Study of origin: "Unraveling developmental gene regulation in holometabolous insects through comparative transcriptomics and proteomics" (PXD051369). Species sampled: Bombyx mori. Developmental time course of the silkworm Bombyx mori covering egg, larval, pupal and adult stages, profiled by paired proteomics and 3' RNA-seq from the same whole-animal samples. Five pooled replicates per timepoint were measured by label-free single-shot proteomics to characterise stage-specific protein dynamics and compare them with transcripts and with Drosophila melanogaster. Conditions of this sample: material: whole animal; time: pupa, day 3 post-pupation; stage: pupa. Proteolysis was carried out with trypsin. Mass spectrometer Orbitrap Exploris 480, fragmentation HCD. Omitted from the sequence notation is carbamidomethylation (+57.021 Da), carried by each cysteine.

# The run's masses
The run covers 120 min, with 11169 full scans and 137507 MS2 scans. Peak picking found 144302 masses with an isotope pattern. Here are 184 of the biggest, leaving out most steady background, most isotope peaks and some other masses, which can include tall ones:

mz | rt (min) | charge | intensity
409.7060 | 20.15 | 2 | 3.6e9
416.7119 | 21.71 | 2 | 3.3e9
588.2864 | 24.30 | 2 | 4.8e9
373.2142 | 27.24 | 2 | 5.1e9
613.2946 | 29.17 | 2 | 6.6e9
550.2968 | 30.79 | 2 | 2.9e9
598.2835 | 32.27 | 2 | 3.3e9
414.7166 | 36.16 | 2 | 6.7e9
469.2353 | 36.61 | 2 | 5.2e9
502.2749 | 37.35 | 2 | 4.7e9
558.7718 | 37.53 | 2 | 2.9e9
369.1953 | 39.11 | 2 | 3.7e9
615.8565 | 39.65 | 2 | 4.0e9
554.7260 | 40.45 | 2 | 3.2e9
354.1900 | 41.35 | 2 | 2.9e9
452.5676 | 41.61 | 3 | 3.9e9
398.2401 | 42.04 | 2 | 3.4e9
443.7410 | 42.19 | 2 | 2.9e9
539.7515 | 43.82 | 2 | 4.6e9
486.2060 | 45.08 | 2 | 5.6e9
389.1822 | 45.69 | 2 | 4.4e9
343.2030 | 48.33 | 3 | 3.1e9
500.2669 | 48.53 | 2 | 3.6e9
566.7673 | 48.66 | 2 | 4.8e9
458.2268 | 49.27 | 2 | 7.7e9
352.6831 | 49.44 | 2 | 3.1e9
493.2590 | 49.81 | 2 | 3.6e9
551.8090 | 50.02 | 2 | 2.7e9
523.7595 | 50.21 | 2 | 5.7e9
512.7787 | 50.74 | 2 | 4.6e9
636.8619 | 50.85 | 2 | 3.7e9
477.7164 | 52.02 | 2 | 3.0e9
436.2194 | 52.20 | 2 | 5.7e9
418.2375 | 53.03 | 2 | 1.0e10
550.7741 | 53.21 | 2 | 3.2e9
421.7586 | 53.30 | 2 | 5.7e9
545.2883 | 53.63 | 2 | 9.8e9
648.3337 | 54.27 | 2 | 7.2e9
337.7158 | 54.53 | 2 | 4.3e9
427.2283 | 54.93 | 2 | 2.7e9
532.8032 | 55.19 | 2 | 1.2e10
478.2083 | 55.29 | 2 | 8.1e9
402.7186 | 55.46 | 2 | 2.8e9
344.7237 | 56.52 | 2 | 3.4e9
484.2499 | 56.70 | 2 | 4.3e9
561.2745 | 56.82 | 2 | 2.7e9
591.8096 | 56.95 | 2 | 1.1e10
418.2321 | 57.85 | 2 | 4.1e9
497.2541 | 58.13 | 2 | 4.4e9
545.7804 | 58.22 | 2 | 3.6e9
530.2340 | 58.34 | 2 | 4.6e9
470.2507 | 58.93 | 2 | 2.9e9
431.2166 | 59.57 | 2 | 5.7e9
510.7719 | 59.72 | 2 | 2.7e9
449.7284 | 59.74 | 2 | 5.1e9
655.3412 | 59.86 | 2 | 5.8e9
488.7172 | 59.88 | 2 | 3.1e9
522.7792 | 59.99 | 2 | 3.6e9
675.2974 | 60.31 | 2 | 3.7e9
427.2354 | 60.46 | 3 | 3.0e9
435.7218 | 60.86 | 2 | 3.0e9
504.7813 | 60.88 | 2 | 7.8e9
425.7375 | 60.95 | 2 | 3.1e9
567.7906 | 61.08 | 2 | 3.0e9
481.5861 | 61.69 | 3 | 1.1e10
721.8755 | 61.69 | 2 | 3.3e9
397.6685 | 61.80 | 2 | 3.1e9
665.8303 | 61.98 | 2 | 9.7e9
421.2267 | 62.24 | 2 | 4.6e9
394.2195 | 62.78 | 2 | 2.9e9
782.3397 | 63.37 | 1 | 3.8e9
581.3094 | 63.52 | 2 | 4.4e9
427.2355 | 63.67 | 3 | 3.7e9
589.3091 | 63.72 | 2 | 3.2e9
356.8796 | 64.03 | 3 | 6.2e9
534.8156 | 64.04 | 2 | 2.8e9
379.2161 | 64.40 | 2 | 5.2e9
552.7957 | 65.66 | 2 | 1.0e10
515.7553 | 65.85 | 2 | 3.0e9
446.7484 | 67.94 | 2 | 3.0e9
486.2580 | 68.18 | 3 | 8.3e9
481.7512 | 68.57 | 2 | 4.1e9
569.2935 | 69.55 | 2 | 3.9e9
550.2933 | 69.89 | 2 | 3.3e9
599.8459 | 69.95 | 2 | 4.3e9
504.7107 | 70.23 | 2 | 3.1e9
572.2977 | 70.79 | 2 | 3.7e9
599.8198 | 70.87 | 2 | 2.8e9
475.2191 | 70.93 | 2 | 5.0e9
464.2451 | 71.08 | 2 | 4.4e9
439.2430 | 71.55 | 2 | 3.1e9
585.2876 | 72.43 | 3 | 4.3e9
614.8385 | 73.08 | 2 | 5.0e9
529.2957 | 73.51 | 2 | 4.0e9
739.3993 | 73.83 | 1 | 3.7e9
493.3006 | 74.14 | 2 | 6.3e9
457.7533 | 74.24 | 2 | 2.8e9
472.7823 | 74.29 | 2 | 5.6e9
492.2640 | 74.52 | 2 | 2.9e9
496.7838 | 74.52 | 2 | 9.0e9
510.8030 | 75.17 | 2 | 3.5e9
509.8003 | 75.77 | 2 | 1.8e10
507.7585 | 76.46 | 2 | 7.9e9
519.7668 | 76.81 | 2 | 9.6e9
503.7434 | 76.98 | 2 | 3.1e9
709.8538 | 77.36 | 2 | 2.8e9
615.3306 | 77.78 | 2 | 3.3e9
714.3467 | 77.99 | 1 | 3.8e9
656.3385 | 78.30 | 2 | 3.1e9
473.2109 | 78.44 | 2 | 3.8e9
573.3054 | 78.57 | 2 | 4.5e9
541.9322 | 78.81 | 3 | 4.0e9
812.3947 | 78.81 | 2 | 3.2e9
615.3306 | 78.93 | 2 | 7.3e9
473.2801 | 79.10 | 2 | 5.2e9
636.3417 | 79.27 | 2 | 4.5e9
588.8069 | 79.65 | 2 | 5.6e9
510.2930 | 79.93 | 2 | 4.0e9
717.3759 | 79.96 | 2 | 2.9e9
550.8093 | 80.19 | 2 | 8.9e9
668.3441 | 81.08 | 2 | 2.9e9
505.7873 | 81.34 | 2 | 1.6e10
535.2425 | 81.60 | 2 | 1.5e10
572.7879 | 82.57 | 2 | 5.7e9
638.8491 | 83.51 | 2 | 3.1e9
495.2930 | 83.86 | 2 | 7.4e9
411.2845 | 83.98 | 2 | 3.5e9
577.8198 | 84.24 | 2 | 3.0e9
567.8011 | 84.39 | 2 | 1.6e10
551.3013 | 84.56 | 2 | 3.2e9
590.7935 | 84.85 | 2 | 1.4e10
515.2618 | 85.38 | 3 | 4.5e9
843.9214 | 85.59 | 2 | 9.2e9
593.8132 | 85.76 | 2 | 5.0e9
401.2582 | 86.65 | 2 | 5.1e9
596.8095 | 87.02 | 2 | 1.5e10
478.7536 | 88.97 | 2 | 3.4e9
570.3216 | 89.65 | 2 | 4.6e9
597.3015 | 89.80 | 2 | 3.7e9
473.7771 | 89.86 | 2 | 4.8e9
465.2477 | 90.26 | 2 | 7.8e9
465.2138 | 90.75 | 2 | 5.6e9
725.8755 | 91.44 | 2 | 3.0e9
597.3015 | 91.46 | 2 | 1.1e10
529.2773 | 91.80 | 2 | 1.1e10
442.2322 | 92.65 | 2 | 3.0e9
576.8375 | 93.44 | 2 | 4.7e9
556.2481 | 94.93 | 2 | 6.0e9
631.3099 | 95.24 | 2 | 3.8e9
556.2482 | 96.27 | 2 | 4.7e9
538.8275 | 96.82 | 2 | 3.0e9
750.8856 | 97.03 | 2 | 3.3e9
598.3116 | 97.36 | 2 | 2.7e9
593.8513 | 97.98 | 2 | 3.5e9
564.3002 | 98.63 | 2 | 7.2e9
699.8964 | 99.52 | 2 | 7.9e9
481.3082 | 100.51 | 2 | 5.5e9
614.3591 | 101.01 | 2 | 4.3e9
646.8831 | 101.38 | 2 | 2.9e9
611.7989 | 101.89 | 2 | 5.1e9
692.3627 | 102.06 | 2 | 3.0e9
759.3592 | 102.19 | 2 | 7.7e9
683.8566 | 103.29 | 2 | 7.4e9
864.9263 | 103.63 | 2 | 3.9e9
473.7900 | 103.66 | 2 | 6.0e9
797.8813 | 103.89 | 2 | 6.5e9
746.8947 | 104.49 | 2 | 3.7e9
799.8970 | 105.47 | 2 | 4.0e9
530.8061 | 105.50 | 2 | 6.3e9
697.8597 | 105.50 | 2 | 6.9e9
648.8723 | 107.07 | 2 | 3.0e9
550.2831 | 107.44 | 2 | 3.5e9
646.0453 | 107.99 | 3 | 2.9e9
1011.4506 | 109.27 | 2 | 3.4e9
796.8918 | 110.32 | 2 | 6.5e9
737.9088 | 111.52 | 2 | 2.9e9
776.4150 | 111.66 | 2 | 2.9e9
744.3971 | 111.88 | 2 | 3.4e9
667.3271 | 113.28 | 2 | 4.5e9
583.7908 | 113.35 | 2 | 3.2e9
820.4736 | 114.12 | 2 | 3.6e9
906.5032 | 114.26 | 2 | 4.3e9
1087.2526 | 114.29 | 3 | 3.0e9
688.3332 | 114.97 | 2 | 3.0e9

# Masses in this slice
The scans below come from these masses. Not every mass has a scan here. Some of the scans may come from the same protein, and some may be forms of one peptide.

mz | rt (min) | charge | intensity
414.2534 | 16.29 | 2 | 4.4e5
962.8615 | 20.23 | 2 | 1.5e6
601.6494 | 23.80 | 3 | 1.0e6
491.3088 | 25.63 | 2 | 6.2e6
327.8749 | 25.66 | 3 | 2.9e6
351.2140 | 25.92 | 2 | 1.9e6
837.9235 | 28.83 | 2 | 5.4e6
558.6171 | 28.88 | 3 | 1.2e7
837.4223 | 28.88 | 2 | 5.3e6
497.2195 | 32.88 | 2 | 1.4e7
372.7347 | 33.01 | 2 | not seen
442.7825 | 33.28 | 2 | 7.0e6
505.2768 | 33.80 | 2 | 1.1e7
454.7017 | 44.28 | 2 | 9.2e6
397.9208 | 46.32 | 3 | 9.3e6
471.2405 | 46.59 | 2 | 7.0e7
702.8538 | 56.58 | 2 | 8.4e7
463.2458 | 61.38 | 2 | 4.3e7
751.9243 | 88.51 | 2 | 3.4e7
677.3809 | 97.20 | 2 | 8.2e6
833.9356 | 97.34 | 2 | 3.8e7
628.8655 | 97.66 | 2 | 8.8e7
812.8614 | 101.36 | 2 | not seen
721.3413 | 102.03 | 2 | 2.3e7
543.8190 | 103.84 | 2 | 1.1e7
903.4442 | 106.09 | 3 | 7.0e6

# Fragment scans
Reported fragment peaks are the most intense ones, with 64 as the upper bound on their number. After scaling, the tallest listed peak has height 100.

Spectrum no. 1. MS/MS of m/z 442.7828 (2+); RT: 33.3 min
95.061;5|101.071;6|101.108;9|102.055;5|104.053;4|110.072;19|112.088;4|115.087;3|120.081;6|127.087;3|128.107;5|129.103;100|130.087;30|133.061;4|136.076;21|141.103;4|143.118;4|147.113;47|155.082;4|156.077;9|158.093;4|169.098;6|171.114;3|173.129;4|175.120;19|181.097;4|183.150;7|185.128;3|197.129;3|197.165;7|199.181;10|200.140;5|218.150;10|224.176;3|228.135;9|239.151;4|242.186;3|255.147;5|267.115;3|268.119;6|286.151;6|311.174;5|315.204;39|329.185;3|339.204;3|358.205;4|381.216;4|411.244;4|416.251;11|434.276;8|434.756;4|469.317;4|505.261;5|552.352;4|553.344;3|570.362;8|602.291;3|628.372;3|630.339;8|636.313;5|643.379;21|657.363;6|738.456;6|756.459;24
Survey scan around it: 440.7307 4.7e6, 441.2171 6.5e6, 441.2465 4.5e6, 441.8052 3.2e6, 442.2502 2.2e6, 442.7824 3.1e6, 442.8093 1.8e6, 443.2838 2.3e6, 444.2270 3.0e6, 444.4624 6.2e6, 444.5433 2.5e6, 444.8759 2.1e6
Top hit: KLNITPAK, 0.99
What each peak is:
a1 101.108
y1-H2O 129.103
y1-NH3 130.087
y1 147.113
y2-H2O 200.140
y2 218.150
b2-H2O 224.176
b2 242.186
internal-NIT-H2O 311.174
y3 315.204
internal-NIT 329.185
b3-NH3 339.204
y4 416.251
b4 469.317
b5-H2O 552.352
b5 570.362
y6 643.379
b7 738.456
y7 756.459

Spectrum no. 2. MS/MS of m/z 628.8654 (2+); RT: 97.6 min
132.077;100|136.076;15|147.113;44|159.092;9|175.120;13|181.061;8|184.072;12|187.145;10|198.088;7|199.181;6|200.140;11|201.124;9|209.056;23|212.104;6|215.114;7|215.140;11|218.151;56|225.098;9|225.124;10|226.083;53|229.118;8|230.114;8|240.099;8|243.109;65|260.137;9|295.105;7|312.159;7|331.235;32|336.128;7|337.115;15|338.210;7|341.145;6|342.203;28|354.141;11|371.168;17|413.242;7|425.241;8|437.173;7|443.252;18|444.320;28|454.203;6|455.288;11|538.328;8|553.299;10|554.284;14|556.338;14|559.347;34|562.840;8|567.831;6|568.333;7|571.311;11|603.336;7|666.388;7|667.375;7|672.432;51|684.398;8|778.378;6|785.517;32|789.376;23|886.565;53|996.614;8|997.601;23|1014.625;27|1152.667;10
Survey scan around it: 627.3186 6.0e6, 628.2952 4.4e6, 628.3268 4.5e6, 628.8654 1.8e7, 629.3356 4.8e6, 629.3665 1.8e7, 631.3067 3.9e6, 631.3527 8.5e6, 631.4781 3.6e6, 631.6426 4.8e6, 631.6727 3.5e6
Top hit: NQQTLLDIIAK, 0.99
What each peak is:
y1 147.113
internal-TL-CO 187.145
y2-H2O 200.140
y2-NH3 201.124
internal-QT-H2O 212.104
a2 215.114
internal-TL 215.140
y2 218.151
b2-H2O 225.098
b2-NH3 226.083
internal-LD 229.118
internal-QT 230.114
b2 243.109
y3 331.235
internal-LLD 342.203
b3-NH3 354.141
b3 371.168
internal-DIIA 413.242
internal-TLLD 443.252
y4 444.320
b4-H2O 454.203
internal-LLDI 455.288
y5 559.347
y10-H2O++ 562.840
y6 672.432
y7 785.517
y8 886.565
y9-H2O 996.614
y9-NH3 997.601
y9 1014.625

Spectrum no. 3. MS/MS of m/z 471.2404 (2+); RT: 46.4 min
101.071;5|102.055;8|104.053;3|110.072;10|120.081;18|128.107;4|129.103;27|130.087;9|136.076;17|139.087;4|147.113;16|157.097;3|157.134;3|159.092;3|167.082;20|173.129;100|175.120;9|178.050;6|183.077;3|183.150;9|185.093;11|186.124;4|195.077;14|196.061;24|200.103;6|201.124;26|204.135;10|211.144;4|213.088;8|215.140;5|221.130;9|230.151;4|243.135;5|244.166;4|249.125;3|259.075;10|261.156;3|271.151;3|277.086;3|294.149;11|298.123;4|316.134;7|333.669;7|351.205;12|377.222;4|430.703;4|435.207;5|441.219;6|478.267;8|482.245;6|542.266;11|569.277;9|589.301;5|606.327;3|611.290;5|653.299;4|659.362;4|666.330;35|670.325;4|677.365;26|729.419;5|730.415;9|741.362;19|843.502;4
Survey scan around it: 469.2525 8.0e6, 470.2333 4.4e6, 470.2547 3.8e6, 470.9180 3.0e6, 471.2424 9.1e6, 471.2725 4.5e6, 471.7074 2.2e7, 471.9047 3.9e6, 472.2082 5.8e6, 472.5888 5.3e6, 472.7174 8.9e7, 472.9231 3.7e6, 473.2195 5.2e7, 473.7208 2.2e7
Top hit: SLAQTFM(+15.99)K, 0.99
What each peak is:
imm. Q 101.071
imm. M 104.053
imm. F 120.081
y1-H2O 129.103
y1-NH3 130.087
y1 147.113
a2 173.129
b2 201.124
y2-CH4SO 230.151
a3 244.166
y2 294.149
y3-CH4SO 377.222
y3 441.219
y4-CH4SO 478.267
y4 542.266
y5-CH4SO 606.327
y5-NH3 653.299
y5 670.325
y6-CH4SO 677.365
y6 741.362
Likely also present: EM(+15.99)PSMFGK, 2+, precursor 471.71. Ions: y2 204.135, b2 277.086, y3 351.205, y4 482.245, y5 569.277, y6 666.330

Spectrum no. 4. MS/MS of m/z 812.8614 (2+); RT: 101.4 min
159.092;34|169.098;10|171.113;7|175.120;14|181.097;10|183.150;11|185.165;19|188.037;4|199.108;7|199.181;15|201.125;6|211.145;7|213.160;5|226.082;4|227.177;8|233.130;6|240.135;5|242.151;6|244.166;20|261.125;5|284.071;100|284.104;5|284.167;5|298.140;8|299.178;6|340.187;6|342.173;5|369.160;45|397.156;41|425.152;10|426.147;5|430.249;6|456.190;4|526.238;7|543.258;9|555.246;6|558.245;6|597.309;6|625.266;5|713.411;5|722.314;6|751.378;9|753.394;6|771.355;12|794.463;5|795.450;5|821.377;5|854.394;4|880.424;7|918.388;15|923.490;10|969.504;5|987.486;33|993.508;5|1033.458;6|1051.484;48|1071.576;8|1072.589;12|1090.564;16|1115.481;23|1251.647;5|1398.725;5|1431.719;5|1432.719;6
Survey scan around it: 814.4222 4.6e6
Top hit: unknown

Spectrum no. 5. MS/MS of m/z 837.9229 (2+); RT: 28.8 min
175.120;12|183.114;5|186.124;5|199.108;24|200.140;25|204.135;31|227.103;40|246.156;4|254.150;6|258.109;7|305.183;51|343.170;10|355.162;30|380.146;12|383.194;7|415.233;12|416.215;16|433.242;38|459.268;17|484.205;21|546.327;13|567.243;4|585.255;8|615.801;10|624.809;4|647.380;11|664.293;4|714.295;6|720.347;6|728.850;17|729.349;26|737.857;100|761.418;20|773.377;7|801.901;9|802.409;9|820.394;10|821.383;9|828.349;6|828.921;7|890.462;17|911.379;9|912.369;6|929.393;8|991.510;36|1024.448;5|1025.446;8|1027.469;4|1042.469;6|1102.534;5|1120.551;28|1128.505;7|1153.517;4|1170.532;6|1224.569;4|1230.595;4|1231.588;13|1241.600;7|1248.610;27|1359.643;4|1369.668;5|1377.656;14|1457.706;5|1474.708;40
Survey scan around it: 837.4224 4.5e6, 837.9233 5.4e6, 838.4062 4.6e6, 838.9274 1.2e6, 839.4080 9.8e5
Top hit: AKPEQETENTIQTGK picked at isotope +1, 0.99
What each peak is:
b2-NH3 183.114
y2-H2O 186.124
internal-PE-CO 199.108
b2 200.140
y2 204.135
internal-PE 227.103
internal-EQ 258.109
y3 305.183
internal-PEQ 355.162
y4-H2O 415.233
y4-NH3 416.215
y4 433.242
internal-PEQE 484.205
y5 546.327
internal-PEQET 585.255
y11-H2O++ 615.801
y11++ 624.809
y6 647.380
internal-PEQETE 714.295
y13-H2O++ 728.850
y13-NH3++ 729.349
y13++ 737.857
y7 761.418
y14++ 801.901
y14++ isotope 802.409
y8 890.462
y9 991.510
b9 1027.469
y10-H2O 1102.534
y10 1120.551
b11-NH3 1224.569
y11-H2O 1230.595
y11-NH3 1231.588
b11 1241.600
y11 1248.610
y12-H2O 1359.643
b12 1369.668
y12 1377.656
y13 1474.708

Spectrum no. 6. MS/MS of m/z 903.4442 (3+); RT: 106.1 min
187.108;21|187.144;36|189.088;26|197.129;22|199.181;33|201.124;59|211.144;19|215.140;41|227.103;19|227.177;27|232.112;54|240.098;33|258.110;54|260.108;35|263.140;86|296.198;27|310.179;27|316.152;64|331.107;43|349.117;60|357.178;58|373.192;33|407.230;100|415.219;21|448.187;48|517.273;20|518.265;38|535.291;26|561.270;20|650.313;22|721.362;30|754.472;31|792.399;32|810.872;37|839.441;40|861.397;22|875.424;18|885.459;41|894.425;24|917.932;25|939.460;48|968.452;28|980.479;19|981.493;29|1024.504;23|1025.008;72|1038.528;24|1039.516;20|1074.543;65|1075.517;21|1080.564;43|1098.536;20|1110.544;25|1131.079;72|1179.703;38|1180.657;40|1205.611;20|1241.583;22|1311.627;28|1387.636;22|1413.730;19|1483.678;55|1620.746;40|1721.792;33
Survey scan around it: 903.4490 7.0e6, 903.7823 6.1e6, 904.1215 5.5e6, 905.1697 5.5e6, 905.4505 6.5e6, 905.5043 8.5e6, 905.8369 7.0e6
Top hit: TSCVIVTILTHGDSGEVFAADQPYK, 0.99
What each peak is:
internal-TI-CO 187.144
b2 189.088
internal-TI-H2O 197.129
internal-IL-CO 199.181
internal-VT 201.124
internal-TI 215.140
internal-IL 227.177
internal-CV-CO 232.112
internal-AAD 258.110
internal-CV 260.108
y2 310.179
b3-H2O 331.107
b3 349.117
internal-CVI 373.192
y3 407.230
b4 448.187
y4-NH3 518.265
y4 535.291
b5 561.270
y5 650.313
y6 721.362
y7 792.399
y15++ 810.872
y16++ 861.397
y17++ 917.932
y8 939.460
y19++ 1025.008
y9 1038.528
y20++ 1074.543
y21++ 1131.079
y12 1311.627
y14 1483.678
y15 1620.746
y16 1721.792

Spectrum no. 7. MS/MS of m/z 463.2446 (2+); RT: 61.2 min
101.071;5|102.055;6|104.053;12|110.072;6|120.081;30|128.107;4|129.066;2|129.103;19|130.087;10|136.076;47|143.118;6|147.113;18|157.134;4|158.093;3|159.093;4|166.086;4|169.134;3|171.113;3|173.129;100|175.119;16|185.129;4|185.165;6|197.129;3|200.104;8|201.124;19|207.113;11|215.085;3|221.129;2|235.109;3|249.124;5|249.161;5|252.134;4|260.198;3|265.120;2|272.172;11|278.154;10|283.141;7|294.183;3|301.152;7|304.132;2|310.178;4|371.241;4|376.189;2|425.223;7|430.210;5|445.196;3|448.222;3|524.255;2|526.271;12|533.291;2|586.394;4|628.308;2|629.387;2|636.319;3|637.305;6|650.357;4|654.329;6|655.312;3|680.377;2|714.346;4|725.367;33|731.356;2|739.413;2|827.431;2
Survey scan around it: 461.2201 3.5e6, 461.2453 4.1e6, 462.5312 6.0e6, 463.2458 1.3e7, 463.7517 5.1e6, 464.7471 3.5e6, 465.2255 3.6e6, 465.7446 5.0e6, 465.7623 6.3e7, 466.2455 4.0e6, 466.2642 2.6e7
Against scan 3, the neutral mass is about 15.99 Da lighter. The peaks in common include scan 3's b2 and y1. Moved by the same mass: that scan's y2 to 278.154, y3 to 425.223, y4 to 526.271, y5 to 654.329, y6 to 725.367.
Top hit: SLAQTFMK, 0.99
What each peak is:
imm. Q 101.071
imm. M 104.053
imm. F 120.081
y1-H2O 129.103
y1-NH3 130.087
y1 147.113
internal-LA-CO 157.134
a2 173.129
internal-LA 185.129
internal-AQ 200.104
b2 201.124
internal-TF-CO 221.129
internal-TF 249.124
y2 278.154
internal-AQT-H2O 283.141
internal-AQT 301.152
y3 425.223
internal-AQTF 448.222
y4 526.271
y5-H2O 636.319
y5-NH3 637.305
y5 654.329
y6 725.367

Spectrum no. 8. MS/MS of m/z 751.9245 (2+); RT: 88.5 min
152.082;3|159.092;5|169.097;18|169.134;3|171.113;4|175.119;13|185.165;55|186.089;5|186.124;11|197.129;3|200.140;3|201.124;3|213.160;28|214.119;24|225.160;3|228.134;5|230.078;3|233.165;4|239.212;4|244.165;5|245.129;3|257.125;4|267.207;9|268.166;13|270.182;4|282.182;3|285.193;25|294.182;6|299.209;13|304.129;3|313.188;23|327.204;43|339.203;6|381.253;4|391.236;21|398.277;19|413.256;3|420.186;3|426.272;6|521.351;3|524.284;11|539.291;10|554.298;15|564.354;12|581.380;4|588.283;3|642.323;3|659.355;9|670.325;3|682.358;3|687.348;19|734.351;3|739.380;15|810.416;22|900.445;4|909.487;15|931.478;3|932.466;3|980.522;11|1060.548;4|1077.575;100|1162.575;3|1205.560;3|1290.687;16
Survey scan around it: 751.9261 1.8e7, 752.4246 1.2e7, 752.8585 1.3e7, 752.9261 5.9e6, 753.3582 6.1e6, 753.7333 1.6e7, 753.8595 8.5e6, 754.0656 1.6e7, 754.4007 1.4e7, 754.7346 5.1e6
Top hit: IVGGVPAVAGQYPFK, 0.99
What each peak is:
internal-PA 169.097
internal-VP-CO 169.134
internal-AV 171.113
a2 185.165
internal-GQ 186.089
internal-VP 197.129
b2 213.160
internal-VGG 214.119
internal-VAG 228.134
internal-PF 245.129
internal-AGQ 257.125
internal-VPA 268.166
b3 270.182
y2 294.182
a4 299.209
internal-VGGV 313.188
b4 327.204
internal-PAVA 339.203
y3 391.236
a5 398.277
internal-AGQY 420.186
b5 426.272
internal-PAVAGQ 524.284
y10++ 539.291
y4 554.298
y5 682.358
y6 739.380
y7 810.416
y8 909.487
y9 980.522
y10-NH3 1060.548
y10 1077.575
y13 1290.687

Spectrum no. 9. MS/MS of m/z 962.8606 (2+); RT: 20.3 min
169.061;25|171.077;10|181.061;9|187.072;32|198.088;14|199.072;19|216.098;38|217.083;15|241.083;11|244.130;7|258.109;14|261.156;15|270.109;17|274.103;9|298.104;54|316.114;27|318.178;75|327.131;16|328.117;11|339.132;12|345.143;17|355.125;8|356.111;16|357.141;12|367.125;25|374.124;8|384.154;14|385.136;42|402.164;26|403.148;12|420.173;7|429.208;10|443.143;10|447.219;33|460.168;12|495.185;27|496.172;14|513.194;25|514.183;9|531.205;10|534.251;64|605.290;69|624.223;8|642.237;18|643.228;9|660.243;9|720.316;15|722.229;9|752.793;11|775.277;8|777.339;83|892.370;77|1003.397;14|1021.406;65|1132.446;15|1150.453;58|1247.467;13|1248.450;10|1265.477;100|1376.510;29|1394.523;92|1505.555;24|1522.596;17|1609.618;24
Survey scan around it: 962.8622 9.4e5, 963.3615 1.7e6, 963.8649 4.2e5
Top hit: EGESQEDEEDGDASEGNK, 0.99
What each peak is:
b2-H2O 169.061
b2 187.072
internal-SQ-H2O 198.088
internal-ES-H2O 199.072
internal-SQ 216.098
internal-ES 217.083
y2-NH3 244.130
internal-QE 258.109
y2 261.156
internal-GES 274.103
b3-H2O 298.104
b3 316.114
y3 318.178
internal-ESQ-H2O 327.131
internal-ESQ 345.143
b4-H2O 385.136
internal-GESQ 402.164
b4 403.148
y4-H2O 429.208
y4 447.219
internal-SQED 460.168
b5-H2O 513.194
b5-NH3 514.183
b5 531.205
y5 534.251
y6 605.290
b6-H2O 642.237
b6-NH3 643.228
b6 660.243
y7 720.316
y14-H2O++ 752.793
b7 775.277
y8 777.339
y9 892.370
y10-H2O 1003.397
y10 1021.406
y11-H2O 1132.446
y11 1150.453
y12-H2O 1247.467
y12-NH3 1248.450
y12 1265.477
y13-H2O 1376.510
y13 1394.523
y14-NH3 1505.555
y14 1522.596
y15 1609.618

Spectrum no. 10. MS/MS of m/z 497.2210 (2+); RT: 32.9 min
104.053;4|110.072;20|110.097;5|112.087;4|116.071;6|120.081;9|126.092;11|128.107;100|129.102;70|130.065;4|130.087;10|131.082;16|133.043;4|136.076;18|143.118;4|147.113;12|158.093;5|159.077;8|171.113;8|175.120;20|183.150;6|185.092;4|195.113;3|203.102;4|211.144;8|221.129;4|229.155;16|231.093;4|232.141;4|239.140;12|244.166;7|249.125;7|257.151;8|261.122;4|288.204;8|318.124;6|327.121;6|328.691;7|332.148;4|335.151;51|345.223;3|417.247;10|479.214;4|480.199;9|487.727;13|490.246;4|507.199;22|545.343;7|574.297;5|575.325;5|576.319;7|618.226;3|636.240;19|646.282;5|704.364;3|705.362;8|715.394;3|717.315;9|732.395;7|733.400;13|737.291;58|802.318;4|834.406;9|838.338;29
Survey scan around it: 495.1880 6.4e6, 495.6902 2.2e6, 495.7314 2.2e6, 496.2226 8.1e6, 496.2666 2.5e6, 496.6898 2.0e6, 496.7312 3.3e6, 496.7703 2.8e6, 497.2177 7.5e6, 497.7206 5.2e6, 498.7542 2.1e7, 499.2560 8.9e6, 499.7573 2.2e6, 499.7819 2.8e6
Top hit: no reliable match

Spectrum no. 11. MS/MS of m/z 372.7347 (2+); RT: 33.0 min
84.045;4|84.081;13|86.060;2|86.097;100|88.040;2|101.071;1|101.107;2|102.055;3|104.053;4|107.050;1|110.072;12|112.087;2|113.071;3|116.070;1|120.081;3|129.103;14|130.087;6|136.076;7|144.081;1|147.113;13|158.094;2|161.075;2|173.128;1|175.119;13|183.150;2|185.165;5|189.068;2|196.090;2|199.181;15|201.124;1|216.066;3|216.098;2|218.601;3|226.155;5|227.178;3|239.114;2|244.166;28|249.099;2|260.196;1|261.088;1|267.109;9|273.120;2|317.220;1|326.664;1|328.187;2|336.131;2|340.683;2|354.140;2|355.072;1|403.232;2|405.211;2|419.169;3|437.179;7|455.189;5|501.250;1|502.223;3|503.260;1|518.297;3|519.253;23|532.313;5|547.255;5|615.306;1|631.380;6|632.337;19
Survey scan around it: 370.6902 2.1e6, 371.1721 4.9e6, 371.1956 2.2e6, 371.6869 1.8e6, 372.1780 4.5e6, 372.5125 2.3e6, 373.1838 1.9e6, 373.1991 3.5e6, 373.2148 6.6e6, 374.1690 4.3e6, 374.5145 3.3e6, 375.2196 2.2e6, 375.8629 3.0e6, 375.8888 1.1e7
Top hit: LVSQGIK, 0.75
What each peak is:
imm. Q-NH3 84.045
imm. K-NH3 84.081
imm. L/I 86.097
imm. Q 101.071
imm. K 101.107
y1-H2O 129.103
y1-NH3 130.087
y1 147.113
a2 185.165
y2 260.196
internal-SQG 273.120
y3 317.220
y5 532.313
y6 631.380

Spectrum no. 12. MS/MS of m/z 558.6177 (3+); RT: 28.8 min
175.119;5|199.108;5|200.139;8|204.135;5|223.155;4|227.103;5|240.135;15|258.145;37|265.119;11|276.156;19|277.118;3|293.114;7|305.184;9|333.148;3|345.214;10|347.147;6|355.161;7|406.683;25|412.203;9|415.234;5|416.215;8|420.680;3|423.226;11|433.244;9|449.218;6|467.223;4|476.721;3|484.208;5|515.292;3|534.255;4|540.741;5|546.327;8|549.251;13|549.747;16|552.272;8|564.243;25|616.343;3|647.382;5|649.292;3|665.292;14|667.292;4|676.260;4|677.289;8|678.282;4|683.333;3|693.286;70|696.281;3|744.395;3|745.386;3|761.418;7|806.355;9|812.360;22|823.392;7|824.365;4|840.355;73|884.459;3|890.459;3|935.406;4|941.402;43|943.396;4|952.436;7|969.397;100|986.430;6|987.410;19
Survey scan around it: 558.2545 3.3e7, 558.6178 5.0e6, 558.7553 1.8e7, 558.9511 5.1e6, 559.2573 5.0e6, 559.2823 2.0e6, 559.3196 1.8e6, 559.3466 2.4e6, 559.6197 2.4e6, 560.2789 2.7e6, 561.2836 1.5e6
Top hit: AKPEQETENTIQTGK, 0.90
What each peak is:
b2 200.139
y2 204.135
y3 305.184
y4-H2O 415.234
y4-NH3 416.215
y4 433.244
y5 546.327
y10-NH3++ 552.272
y6 647.382
b6 683.333
y7-NH3 744.395
y7 761.418
y8 890.459
Likely also present: YERDEFEK, 2+, precursor 558.25. Ions: y2 276.156, b2 293.114, y3 423.226, b3 449.218, b4 564.243, y5 667.292, b5 693.286, b6 840.355, y7 952.436, b7 969.397

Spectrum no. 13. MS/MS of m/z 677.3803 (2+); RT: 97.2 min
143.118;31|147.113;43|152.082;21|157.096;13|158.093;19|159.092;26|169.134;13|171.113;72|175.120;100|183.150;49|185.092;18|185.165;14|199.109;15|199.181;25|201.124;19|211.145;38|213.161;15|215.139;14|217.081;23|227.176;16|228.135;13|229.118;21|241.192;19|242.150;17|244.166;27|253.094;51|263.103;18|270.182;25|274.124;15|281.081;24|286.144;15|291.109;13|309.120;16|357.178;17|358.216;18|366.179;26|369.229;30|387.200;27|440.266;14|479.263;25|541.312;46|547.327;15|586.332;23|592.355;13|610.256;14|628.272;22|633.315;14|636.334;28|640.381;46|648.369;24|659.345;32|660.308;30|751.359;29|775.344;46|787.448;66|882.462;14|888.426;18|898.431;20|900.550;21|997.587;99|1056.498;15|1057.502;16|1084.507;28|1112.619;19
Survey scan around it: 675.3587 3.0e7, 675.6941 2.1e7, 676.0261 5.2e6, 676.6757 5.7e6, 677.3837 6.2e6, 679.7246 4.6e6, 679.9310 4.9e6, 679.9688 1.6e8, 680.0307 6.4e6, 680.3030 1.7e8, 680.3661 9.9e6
Top hit: AGLDPLFVTAPPR, 0.99
What each peak is:
y1-NH3 158.093
y1 175.120
b3 242.150
b4 357.178
internal-PLF 358.216
y3 369.229
y4 440.266
y5 541.312
y6 640.381
y7 787.448
y9 997.587
y10 1112.619

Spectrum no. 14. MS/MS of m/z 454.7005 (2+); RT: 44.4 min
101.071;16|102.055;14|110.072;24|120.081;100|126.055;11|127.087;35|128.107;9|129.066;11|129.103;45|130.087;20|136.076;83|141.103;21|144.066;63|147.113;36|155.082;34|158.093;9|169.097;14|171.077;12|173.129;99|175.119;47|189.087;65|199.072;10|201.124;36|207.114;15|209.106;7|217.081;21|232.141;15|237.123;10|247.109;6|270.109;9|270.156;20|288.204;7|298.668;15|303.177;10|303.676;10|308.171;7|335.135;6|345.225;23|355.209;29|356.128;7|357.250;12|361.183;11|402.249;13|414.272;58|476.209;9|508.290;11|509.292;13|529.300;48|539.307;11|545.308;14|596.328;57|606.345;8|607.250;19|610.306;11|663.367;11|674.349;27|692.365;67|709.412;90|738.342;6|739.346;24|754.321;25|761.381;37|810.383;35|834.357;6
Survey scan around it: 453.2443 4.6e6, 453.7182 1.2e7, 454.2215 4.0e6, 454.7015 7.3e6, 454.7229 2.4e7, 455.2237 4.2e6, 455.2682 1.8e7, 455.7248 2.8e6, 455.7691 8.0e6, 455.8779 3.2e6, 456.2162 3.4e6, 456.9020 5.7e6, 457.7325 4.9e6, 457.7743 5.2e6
Top hit: GPFMDEGR, 0.99
What each peak is:
imm. E 102.055
imm. F 120.081
a2 127.087
b2 155.082
y1-NH3 158.093
y1 175.119
y2 232.141
y3 361.183
y4 476.209
y5 607.250
y6 754.321

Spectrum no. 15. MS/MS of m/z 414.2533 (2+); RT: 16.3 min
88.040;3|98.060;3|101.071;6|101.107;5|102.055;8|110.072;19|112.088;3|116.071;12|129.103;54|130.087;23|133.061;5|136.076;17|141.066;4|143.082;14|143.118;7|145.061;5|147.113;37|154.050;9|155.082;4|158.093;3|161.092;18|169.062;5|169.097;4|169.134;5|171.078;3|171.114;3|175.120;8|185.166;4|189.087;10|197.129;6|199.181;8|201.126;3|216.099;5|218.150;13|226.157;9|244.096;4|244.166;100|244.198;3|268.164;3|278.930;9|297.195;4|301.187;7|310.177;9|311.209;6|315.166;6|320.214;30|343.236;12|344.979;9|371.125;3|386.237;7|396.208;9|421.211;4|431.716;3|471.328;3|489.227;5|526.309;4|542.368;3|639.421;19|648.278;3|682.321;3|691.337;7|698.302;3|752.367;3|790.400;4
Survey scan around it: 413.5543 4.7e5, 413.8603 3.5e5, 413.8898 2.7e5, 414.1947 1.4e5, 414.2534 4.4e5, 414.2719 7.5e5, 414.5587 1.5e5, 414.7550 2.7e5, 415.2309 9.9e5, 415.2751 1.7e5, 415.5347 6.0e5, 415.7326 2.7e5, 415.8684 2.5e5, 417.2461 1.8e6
Top hit: STPAKPVK, 0.85
What each peak is:
imm. K 101.107
y1-H2O 129.103
y1-NH3 130.087
y1 147.113
a2 161.092
b2-H2O 171.078
b2 189.087
internal-PAK 297.195
y6++ 320.214
y3 343.236
y4 471.328
y5 542.368
y6 639.421

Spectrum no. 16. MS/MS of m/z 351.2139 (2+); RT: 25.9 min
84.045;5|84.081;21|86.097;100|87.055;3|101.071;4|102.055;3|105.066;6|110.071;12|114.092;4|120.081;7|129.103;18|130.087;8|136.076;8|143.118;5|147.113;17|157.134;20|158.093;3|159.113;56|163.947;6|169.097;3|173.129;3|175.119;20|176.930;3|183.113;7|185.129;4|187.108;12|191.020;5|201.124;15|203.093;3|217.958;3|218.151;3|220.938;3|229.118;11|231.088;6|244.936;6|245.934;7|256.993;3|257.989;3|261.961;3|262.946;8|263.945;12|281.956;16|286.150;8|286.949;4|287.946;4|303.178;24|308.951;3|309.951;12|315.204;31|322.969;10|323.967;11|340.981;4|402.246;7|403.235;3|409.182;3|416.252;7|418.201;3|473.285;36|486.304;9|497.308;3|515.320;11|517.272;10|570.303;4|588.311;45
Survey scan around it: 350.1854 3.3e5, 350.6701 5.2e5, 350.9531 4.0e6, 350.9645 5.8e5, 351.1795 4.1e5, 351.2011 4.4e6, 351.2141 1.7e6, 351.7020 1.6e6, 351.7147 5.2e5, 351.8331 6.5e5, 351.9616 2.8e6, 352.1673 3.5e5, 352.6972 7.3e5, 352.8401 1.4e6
Top hit: SVVTPAK, 0.98
What each peak is:
imm. K-NH3 84.081
y1-H2O 129.103
y1-NH3 130.087
y1 147.113
a2 159.113
b2-H2O 169.097
b2 187.108
y2-NH3 201.124
y2 218.151
y3 315.204
y4 416.252
y5-H2O 497.308
y5 515.320

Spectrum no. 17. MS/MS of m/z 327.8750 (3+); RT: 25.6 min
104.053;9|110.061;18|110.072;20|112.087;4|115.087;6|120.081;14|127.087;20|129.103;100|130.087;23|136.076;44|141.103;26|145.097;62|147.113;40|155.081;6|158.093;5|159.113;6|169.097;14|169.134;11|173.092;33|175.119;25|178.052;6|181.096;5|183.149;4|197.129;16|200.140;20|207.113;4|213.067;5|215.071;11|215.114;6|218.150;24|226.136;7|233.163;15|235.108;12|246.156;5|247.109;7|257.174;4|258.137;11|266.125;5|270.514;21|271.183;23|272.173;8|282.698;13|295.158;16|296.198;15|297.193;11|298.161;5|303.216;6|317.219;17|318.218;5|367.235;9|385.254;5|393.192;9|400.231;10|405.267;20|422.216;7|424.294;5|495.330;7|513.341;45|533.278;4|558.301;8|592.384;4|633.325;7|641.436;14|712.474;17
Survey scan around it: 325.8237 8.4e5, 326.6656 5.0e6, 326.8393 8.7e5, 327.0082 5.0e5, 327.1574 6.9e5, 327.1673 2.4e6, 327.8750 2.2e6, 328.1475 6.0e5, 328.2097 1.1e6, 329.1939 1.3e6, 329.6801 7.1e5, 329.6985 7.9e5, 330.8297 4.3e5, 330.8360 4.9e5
Top hit: ATPAKPVVAK, 0.99
What each peak is:
y1-H2O 129.103
y1-NH3 130.087
a2 145.097
y1 147.113
b2-H2O 155.081
y3++ 159.113
b2 173.092
y2-H2O 200.140
y2 218.150
b5-H2O++ 226.136
y5++ 257.174
y8+++ 270.514
internal-PVV 296.198
internal-PAK 297.193
y3 317.219
internal-PVVA 367.235
y8++ 405.267
internal-KPVV 424.294
y5 513.341
internal-PAKPVV 592.384
y6 641.436
y7 712.474

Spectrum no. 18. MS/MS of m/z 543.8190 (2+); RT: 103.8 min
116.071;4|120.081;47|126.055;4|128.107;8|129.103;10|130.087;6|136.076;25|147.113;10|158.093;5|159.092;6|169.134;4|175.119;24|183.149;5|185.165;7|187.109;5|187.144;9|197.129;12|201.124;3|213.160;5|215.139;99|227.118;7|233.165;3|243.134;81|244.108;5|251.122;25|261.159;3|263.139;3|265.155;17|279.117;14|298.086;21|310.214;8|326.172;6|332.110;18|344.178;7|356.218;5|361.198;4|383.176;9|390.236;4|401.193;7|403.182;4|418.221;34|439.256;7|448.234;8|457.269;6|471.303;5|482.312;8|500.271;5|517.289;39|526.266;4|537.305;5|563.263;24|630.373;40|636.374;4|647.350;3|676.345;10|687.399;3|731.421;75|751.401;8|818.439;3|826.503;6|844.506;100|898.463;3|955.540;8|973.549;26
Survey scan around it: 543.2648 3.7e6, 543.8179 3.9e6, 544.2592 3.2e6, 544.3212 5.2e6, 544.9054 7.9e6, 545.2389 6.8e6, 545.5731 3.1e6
Top hit: LELTLVGWR, 0.99
What each peak is:
y1-NH3 158.093
imm. W 159.092
y1 175.119
internal-LV-CO 185.165
internal-LV 213.160
a2 215.139
b2 243.134
internal-GW 244.108
b3 356.218
y2 361.198
y3-NH3 401.193
y3 418.221
b4-H2O 439.256
b4 457.269
y4 517.289
y5 630.373
y6 731.421
y7-H2O 826.503
y7 844.506
y8-H2O 955.540
y8 973.549

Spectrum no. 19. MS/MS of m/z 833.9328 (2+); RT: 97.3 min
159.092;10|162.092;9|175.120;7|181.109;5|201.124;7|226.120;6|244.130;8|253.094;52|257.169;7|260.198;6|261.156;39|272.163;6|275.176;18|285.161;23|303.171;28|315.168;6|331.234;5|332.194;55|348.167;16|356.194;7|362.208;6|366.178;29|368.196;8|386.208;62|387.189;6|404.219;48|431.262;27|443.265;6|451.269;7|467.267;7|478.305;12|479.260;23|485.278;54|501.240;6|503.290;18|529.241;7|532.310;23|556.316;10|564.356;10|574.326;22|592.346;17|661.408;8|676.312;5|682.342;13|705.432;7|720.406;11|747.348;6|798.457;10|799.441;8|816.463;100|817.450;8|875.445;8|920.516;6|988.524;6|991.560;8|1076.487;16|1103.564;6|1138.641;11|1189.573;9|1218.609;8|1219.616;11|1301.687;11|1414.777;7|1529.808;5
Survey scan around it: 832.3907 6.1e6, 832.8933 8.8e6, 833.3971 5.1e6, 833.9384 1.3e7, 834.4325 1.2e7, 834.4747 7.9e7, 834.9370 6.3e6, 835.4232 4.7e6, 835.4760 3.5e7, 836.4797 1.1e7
Top hit: HDIYFANSAGIFALK, 0.75
What each peak is:
b2 253.094
y2 260.198
y3 331.234
b3-H2O 348.167
b3 366.178
y4 478.305
b4 529.241
b5 676.312
b6 747.348
y9 920.516
y10 991.560
b10 1076.487
y11 1138.641
b11 1189.573
y12 1301.687
y13 1414.777
y14 1529.808

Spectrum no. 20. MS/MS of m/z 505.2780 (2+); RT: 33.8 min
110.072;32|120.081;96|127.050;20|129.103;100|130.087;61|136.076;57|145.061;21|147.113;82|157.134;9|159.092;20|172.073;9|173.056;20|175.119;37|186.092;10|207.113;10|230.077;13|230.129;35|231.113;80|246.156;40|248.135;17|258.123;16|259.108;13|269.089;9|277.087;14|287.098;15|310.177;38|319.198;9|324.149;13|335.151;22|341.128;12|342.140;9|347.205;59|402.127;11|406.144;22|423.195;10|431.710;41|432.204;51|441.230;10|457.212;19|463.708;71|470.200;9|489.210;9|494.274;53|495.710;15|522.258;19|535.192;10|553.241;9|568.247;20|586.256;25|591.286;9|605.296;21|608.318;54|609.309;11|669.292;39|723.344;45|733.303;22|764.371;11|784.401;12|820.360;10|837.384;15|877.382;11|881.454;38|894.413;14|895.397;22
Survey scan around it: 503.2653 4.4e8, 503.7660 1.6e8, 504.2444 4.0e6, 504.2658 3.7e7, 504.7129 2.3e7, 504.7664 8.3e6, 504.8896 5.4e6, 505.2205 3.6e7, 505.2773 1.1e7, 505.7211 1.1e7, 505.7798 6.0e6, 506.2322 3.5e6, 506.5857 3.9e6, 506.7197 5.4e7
Top hit: KPYNNFVK, 0.99
What each peak is:
imm. F 120.081
y1-H2O 129.103
y1-NH3 130.087
imm. Y 136.076
y1 147.113
y7++ 441.230
internal-PYNN 489.210
b6 764.371
y6 784.401
y7 881.454

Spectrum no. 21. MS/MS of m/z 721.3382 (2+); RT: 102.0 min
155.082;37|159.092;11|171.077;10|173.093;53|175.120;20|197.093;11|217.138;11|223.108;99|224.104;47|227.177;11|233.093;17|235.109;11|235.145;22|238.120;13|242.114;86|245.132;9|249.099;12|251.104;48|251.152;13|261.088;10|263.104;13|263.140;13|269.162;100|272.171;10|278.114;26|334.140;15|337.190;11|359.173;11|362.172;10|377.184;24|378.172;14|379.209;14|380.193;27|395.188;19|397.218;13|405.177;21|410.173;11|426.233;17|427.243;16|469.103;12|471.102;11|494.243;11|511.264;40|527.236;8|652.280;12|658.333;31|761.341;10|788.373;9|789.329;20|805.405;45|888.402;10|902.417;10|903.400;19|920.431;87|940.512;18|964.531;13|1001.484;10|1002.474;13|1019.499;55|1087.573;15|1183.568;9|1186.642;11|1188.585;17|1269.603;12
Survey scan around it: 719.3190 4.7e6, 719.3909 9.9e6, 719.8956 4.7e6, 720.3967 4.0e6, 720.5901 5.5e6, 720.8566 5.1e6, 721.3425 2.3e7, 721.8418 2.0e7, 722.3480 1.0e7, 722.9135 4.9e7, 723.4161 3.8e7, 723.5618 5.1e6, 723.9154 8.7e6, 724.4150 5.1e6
Top hit: ATSYVDFFNQHL, 0.99
What each peak is:
b2-H2O 155.082
b2 173.093
internal-SY-CO 223.108
internal-SY-H2O 233.093
internal-DF-CO 235.109
internal-YV-CO 235.145
b3-H2O 242.114
internal-SY 251.104
y2-H2O 251.152
internal-DF 263.104
internal-YV 263.140
y2 269.162
internal-VDF 362.172
y3-H2O 379.209
y3-NH3 380.193
y3 397.218
b4-H2O 405.177
internal-DFF 410.173
y4 511.264
internal-FNQH 527.236
y5 658.333
y6-NH3 788.373
y6 805.405
y7-H2O 902.417
y7-NH3 903.400
y7 920.431
y8-H2O 1001.484
y8-NH3 1002.474
y8 1019.499
y10 1269.603

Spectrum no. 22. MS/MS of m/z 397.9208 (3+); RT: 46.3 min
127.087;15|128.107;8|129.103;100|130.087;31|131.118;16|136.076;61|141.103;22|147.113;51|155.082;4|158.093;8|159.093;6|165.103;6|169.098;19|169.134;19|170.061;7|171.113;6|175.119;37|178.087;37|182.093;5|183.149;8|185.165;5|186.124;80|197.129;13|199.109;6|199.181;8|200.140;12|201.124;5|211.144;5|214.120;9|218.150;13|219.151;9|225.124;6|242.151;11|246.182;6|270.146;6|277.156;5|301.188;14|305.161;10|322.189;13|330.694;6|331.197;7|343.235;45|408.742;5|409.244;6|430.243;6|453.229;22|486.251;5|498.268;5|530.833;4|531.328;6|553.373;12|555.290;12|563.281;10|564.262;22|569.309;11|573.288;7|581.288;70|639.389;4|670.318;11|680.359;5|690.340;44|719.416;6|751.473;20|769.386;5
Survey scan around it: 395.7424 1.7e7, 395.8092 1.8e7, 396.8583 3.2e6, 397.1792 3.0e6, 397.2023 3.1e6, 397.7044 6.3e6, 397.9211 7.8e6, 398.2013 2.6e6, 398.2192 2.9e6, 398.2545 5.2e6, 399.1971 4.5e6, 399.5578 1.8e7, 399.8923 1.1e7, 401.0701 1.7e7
Top hit: LQAKPTPIPVK, 0.99
What each peak is:
y1-H2O 129.103
y1-NH3 130.087
y1 147.113
b2-NH3 225.124
b2 242.151
y2 246.182
y3 343.235
y10-H2O++ 530.833
y10-NH3++ 531.328
y5 553.373
b6 639.389
b7-NH3 719.416
y7 751.473

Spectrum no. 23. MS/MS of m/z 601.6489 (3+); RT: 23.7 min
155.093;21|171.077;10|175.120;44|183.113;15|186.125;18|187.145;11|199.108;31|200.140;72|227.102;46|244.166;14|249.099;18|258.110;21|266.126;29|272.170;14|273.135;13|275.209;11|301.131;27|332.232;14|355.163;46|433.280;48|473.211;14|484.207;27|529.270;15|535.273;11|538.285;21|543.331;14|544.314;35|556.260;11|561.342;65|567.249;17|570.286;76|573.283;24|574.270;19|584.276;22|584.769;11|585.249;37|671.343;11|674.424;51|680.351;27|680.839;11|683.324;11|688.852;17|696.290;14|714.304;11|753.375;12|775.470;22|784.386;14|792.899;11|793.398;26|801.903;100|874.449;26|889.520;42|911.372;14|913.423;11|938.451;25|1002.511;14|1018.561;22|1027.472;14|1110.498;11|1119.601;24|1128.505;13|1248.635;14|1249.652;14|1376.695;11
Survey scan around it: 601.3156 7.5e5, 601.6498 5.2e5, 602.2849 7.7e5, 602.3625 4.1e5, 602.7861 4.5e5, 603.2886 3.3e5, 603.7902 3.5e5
Top hit: AKPEQETENTIQTGKK picked at isotope +1, 0.99
What each peak is:
b2-NH3 183.113
internal-GK 186.125
internal-PE-CO 199.108
b2 200.140
internal-PE 227.102
internal-EQ 258.110
y5-H2O++ 272.170
y2 275.209
y3 332.232
internal-PEQ 355.163
y4 433.280
internal-PEQE 484.207
y5-H2O 543.331
y5-NH3 544.314
b10-NH3++ 556.260
y5 561.342
internal-PEQET 585.249
y6 674.424
y12-NH3++ 680.351
b6 683.324
y12++ 688.852
y13++ 753.375
y7 775.470
b7 784.386
y14-H2O++ 792.899
y14-NH3++ 793.398
y14++ 801.903
y8 889.520
b8 913.423
y9 1018.561
b9 1027.472
b10-H2O 1110.498
y10 1119.601
b10 1128.505
y11 1248.635
y12 1376.695

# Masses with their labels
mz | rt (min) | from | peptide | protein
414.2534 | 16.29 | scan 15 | STPAKPVK | Nucleolin 1 (A0A8R2R3I2)
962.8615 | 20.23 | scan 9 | EGESQEDEEDGDASEGNK | Nucleolin 1 (A0A8R2R3I2)
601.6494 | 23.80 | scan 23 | AKPEQETENTIQTGKK picked at isotope +1 | Nucleolin 1 (A0A8R2R3I2)
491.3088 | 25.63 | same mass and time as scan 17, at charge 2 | ATPAKPVVAK | Nucleolin 1 (A0A8R2R3I2)
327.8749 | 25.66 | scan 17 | ATPAKPVVAK | Nucleolin 1 (A0A8R2R3I2)
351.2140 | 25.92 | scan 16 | SVVTPAK | Nucleolin 1 (A0A8R2R3I2)
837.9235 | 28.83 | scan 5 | AKPEQETENTIQTGK picked at isotope +1 | Nucleolin 1 (A0A8R2R3I2)
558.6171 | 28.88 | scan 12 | AKPEQETENTIQTGK | Nucleolin 1 (A0A8R2R3I2)
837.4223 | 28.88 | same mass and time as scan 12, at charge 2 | AKPEQETENTIQTGK | Nucleolin 1 (A0A8R2R3I2)
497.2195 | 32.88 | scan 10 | unknown | -
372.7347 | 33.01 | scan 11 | LVSQGIK (uncertain) | 30K protein 13 (Q2PQU4), if the peptide is right
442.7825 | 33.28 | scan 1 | KLNITPAK | Nucleolin 1 (A0A8R2R3I2)
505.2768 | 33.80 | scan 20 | KPYNNFVK | Nucleolin 1 (A0A8R2R3I2)
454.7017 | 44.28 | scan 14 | GPFMDEGR | ICE-5
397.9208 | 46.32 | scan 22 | LQAKPTPIPVK | Nucleolin 1 (A0A8R2R3I2)
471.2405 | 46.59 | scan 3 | SLAQTFM(+15.99)K | Nucleolin 1 (A0A8R2R3I2)
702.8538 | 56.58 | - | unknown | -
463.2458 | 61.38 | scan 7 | SLAQTFMK | Nucleolin 1 (A0A8R2R3I2)
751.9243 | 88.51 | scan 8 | IVGGVPAVAGQYPFK | Peptidase S1 domain-containing protein (A0A8R2AUF8)
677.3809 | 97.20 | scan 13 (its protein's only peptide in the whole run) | AGLDPLFVTAPPR | Protein polybromo-1 (A0A8R2M8C7) (rests on one peptide)
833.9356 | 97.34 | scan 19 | HDIYFANSAGIFALK (uncertain) | -
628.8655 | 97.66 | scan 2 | NQQTLLDIIAK | Nucleolin 1 (A0A8R2R3I2)
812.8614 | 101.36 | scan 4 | unknown | -
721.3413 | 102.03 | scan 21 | ATSYVDFFNQHL | Peptidase S1 domain-containing protein (A0A8R2AUF8)
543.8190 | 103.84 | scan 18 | LELTLVGWR | tRNA (cytosine(34)-C(5))-methyltransferase (A0A8R2AQX7)
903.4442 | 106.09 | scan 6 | TSCVIVTILTHGDSGEVFAADQPYK | ICE-5

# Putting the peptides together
- Scans 1, 2, 3, 5, 7, 9, 12, 15, 16, 17, 20, 22 and 23: 11 peptides of Nucleolin 1 (A0A8R2R3I2). These scans cover residues 25-32, 42-52, 116-123, 181-187, 257-266, 331-338, 404-414, 497-512 and 525-550 of its 682 residues.
- Scans 6 and 14: 2 peptides of ICE-5 (ICE-5, Q2HZ04). These scans cover residues 120-144 and 173-180 of its 312 residues.
- Scans 8 and 21: 2 peptides of Peptidase S1 domain-containing protein (A0A8R2AUF8). These scans cover residues 53-67 and 279-290 of its 292 residues.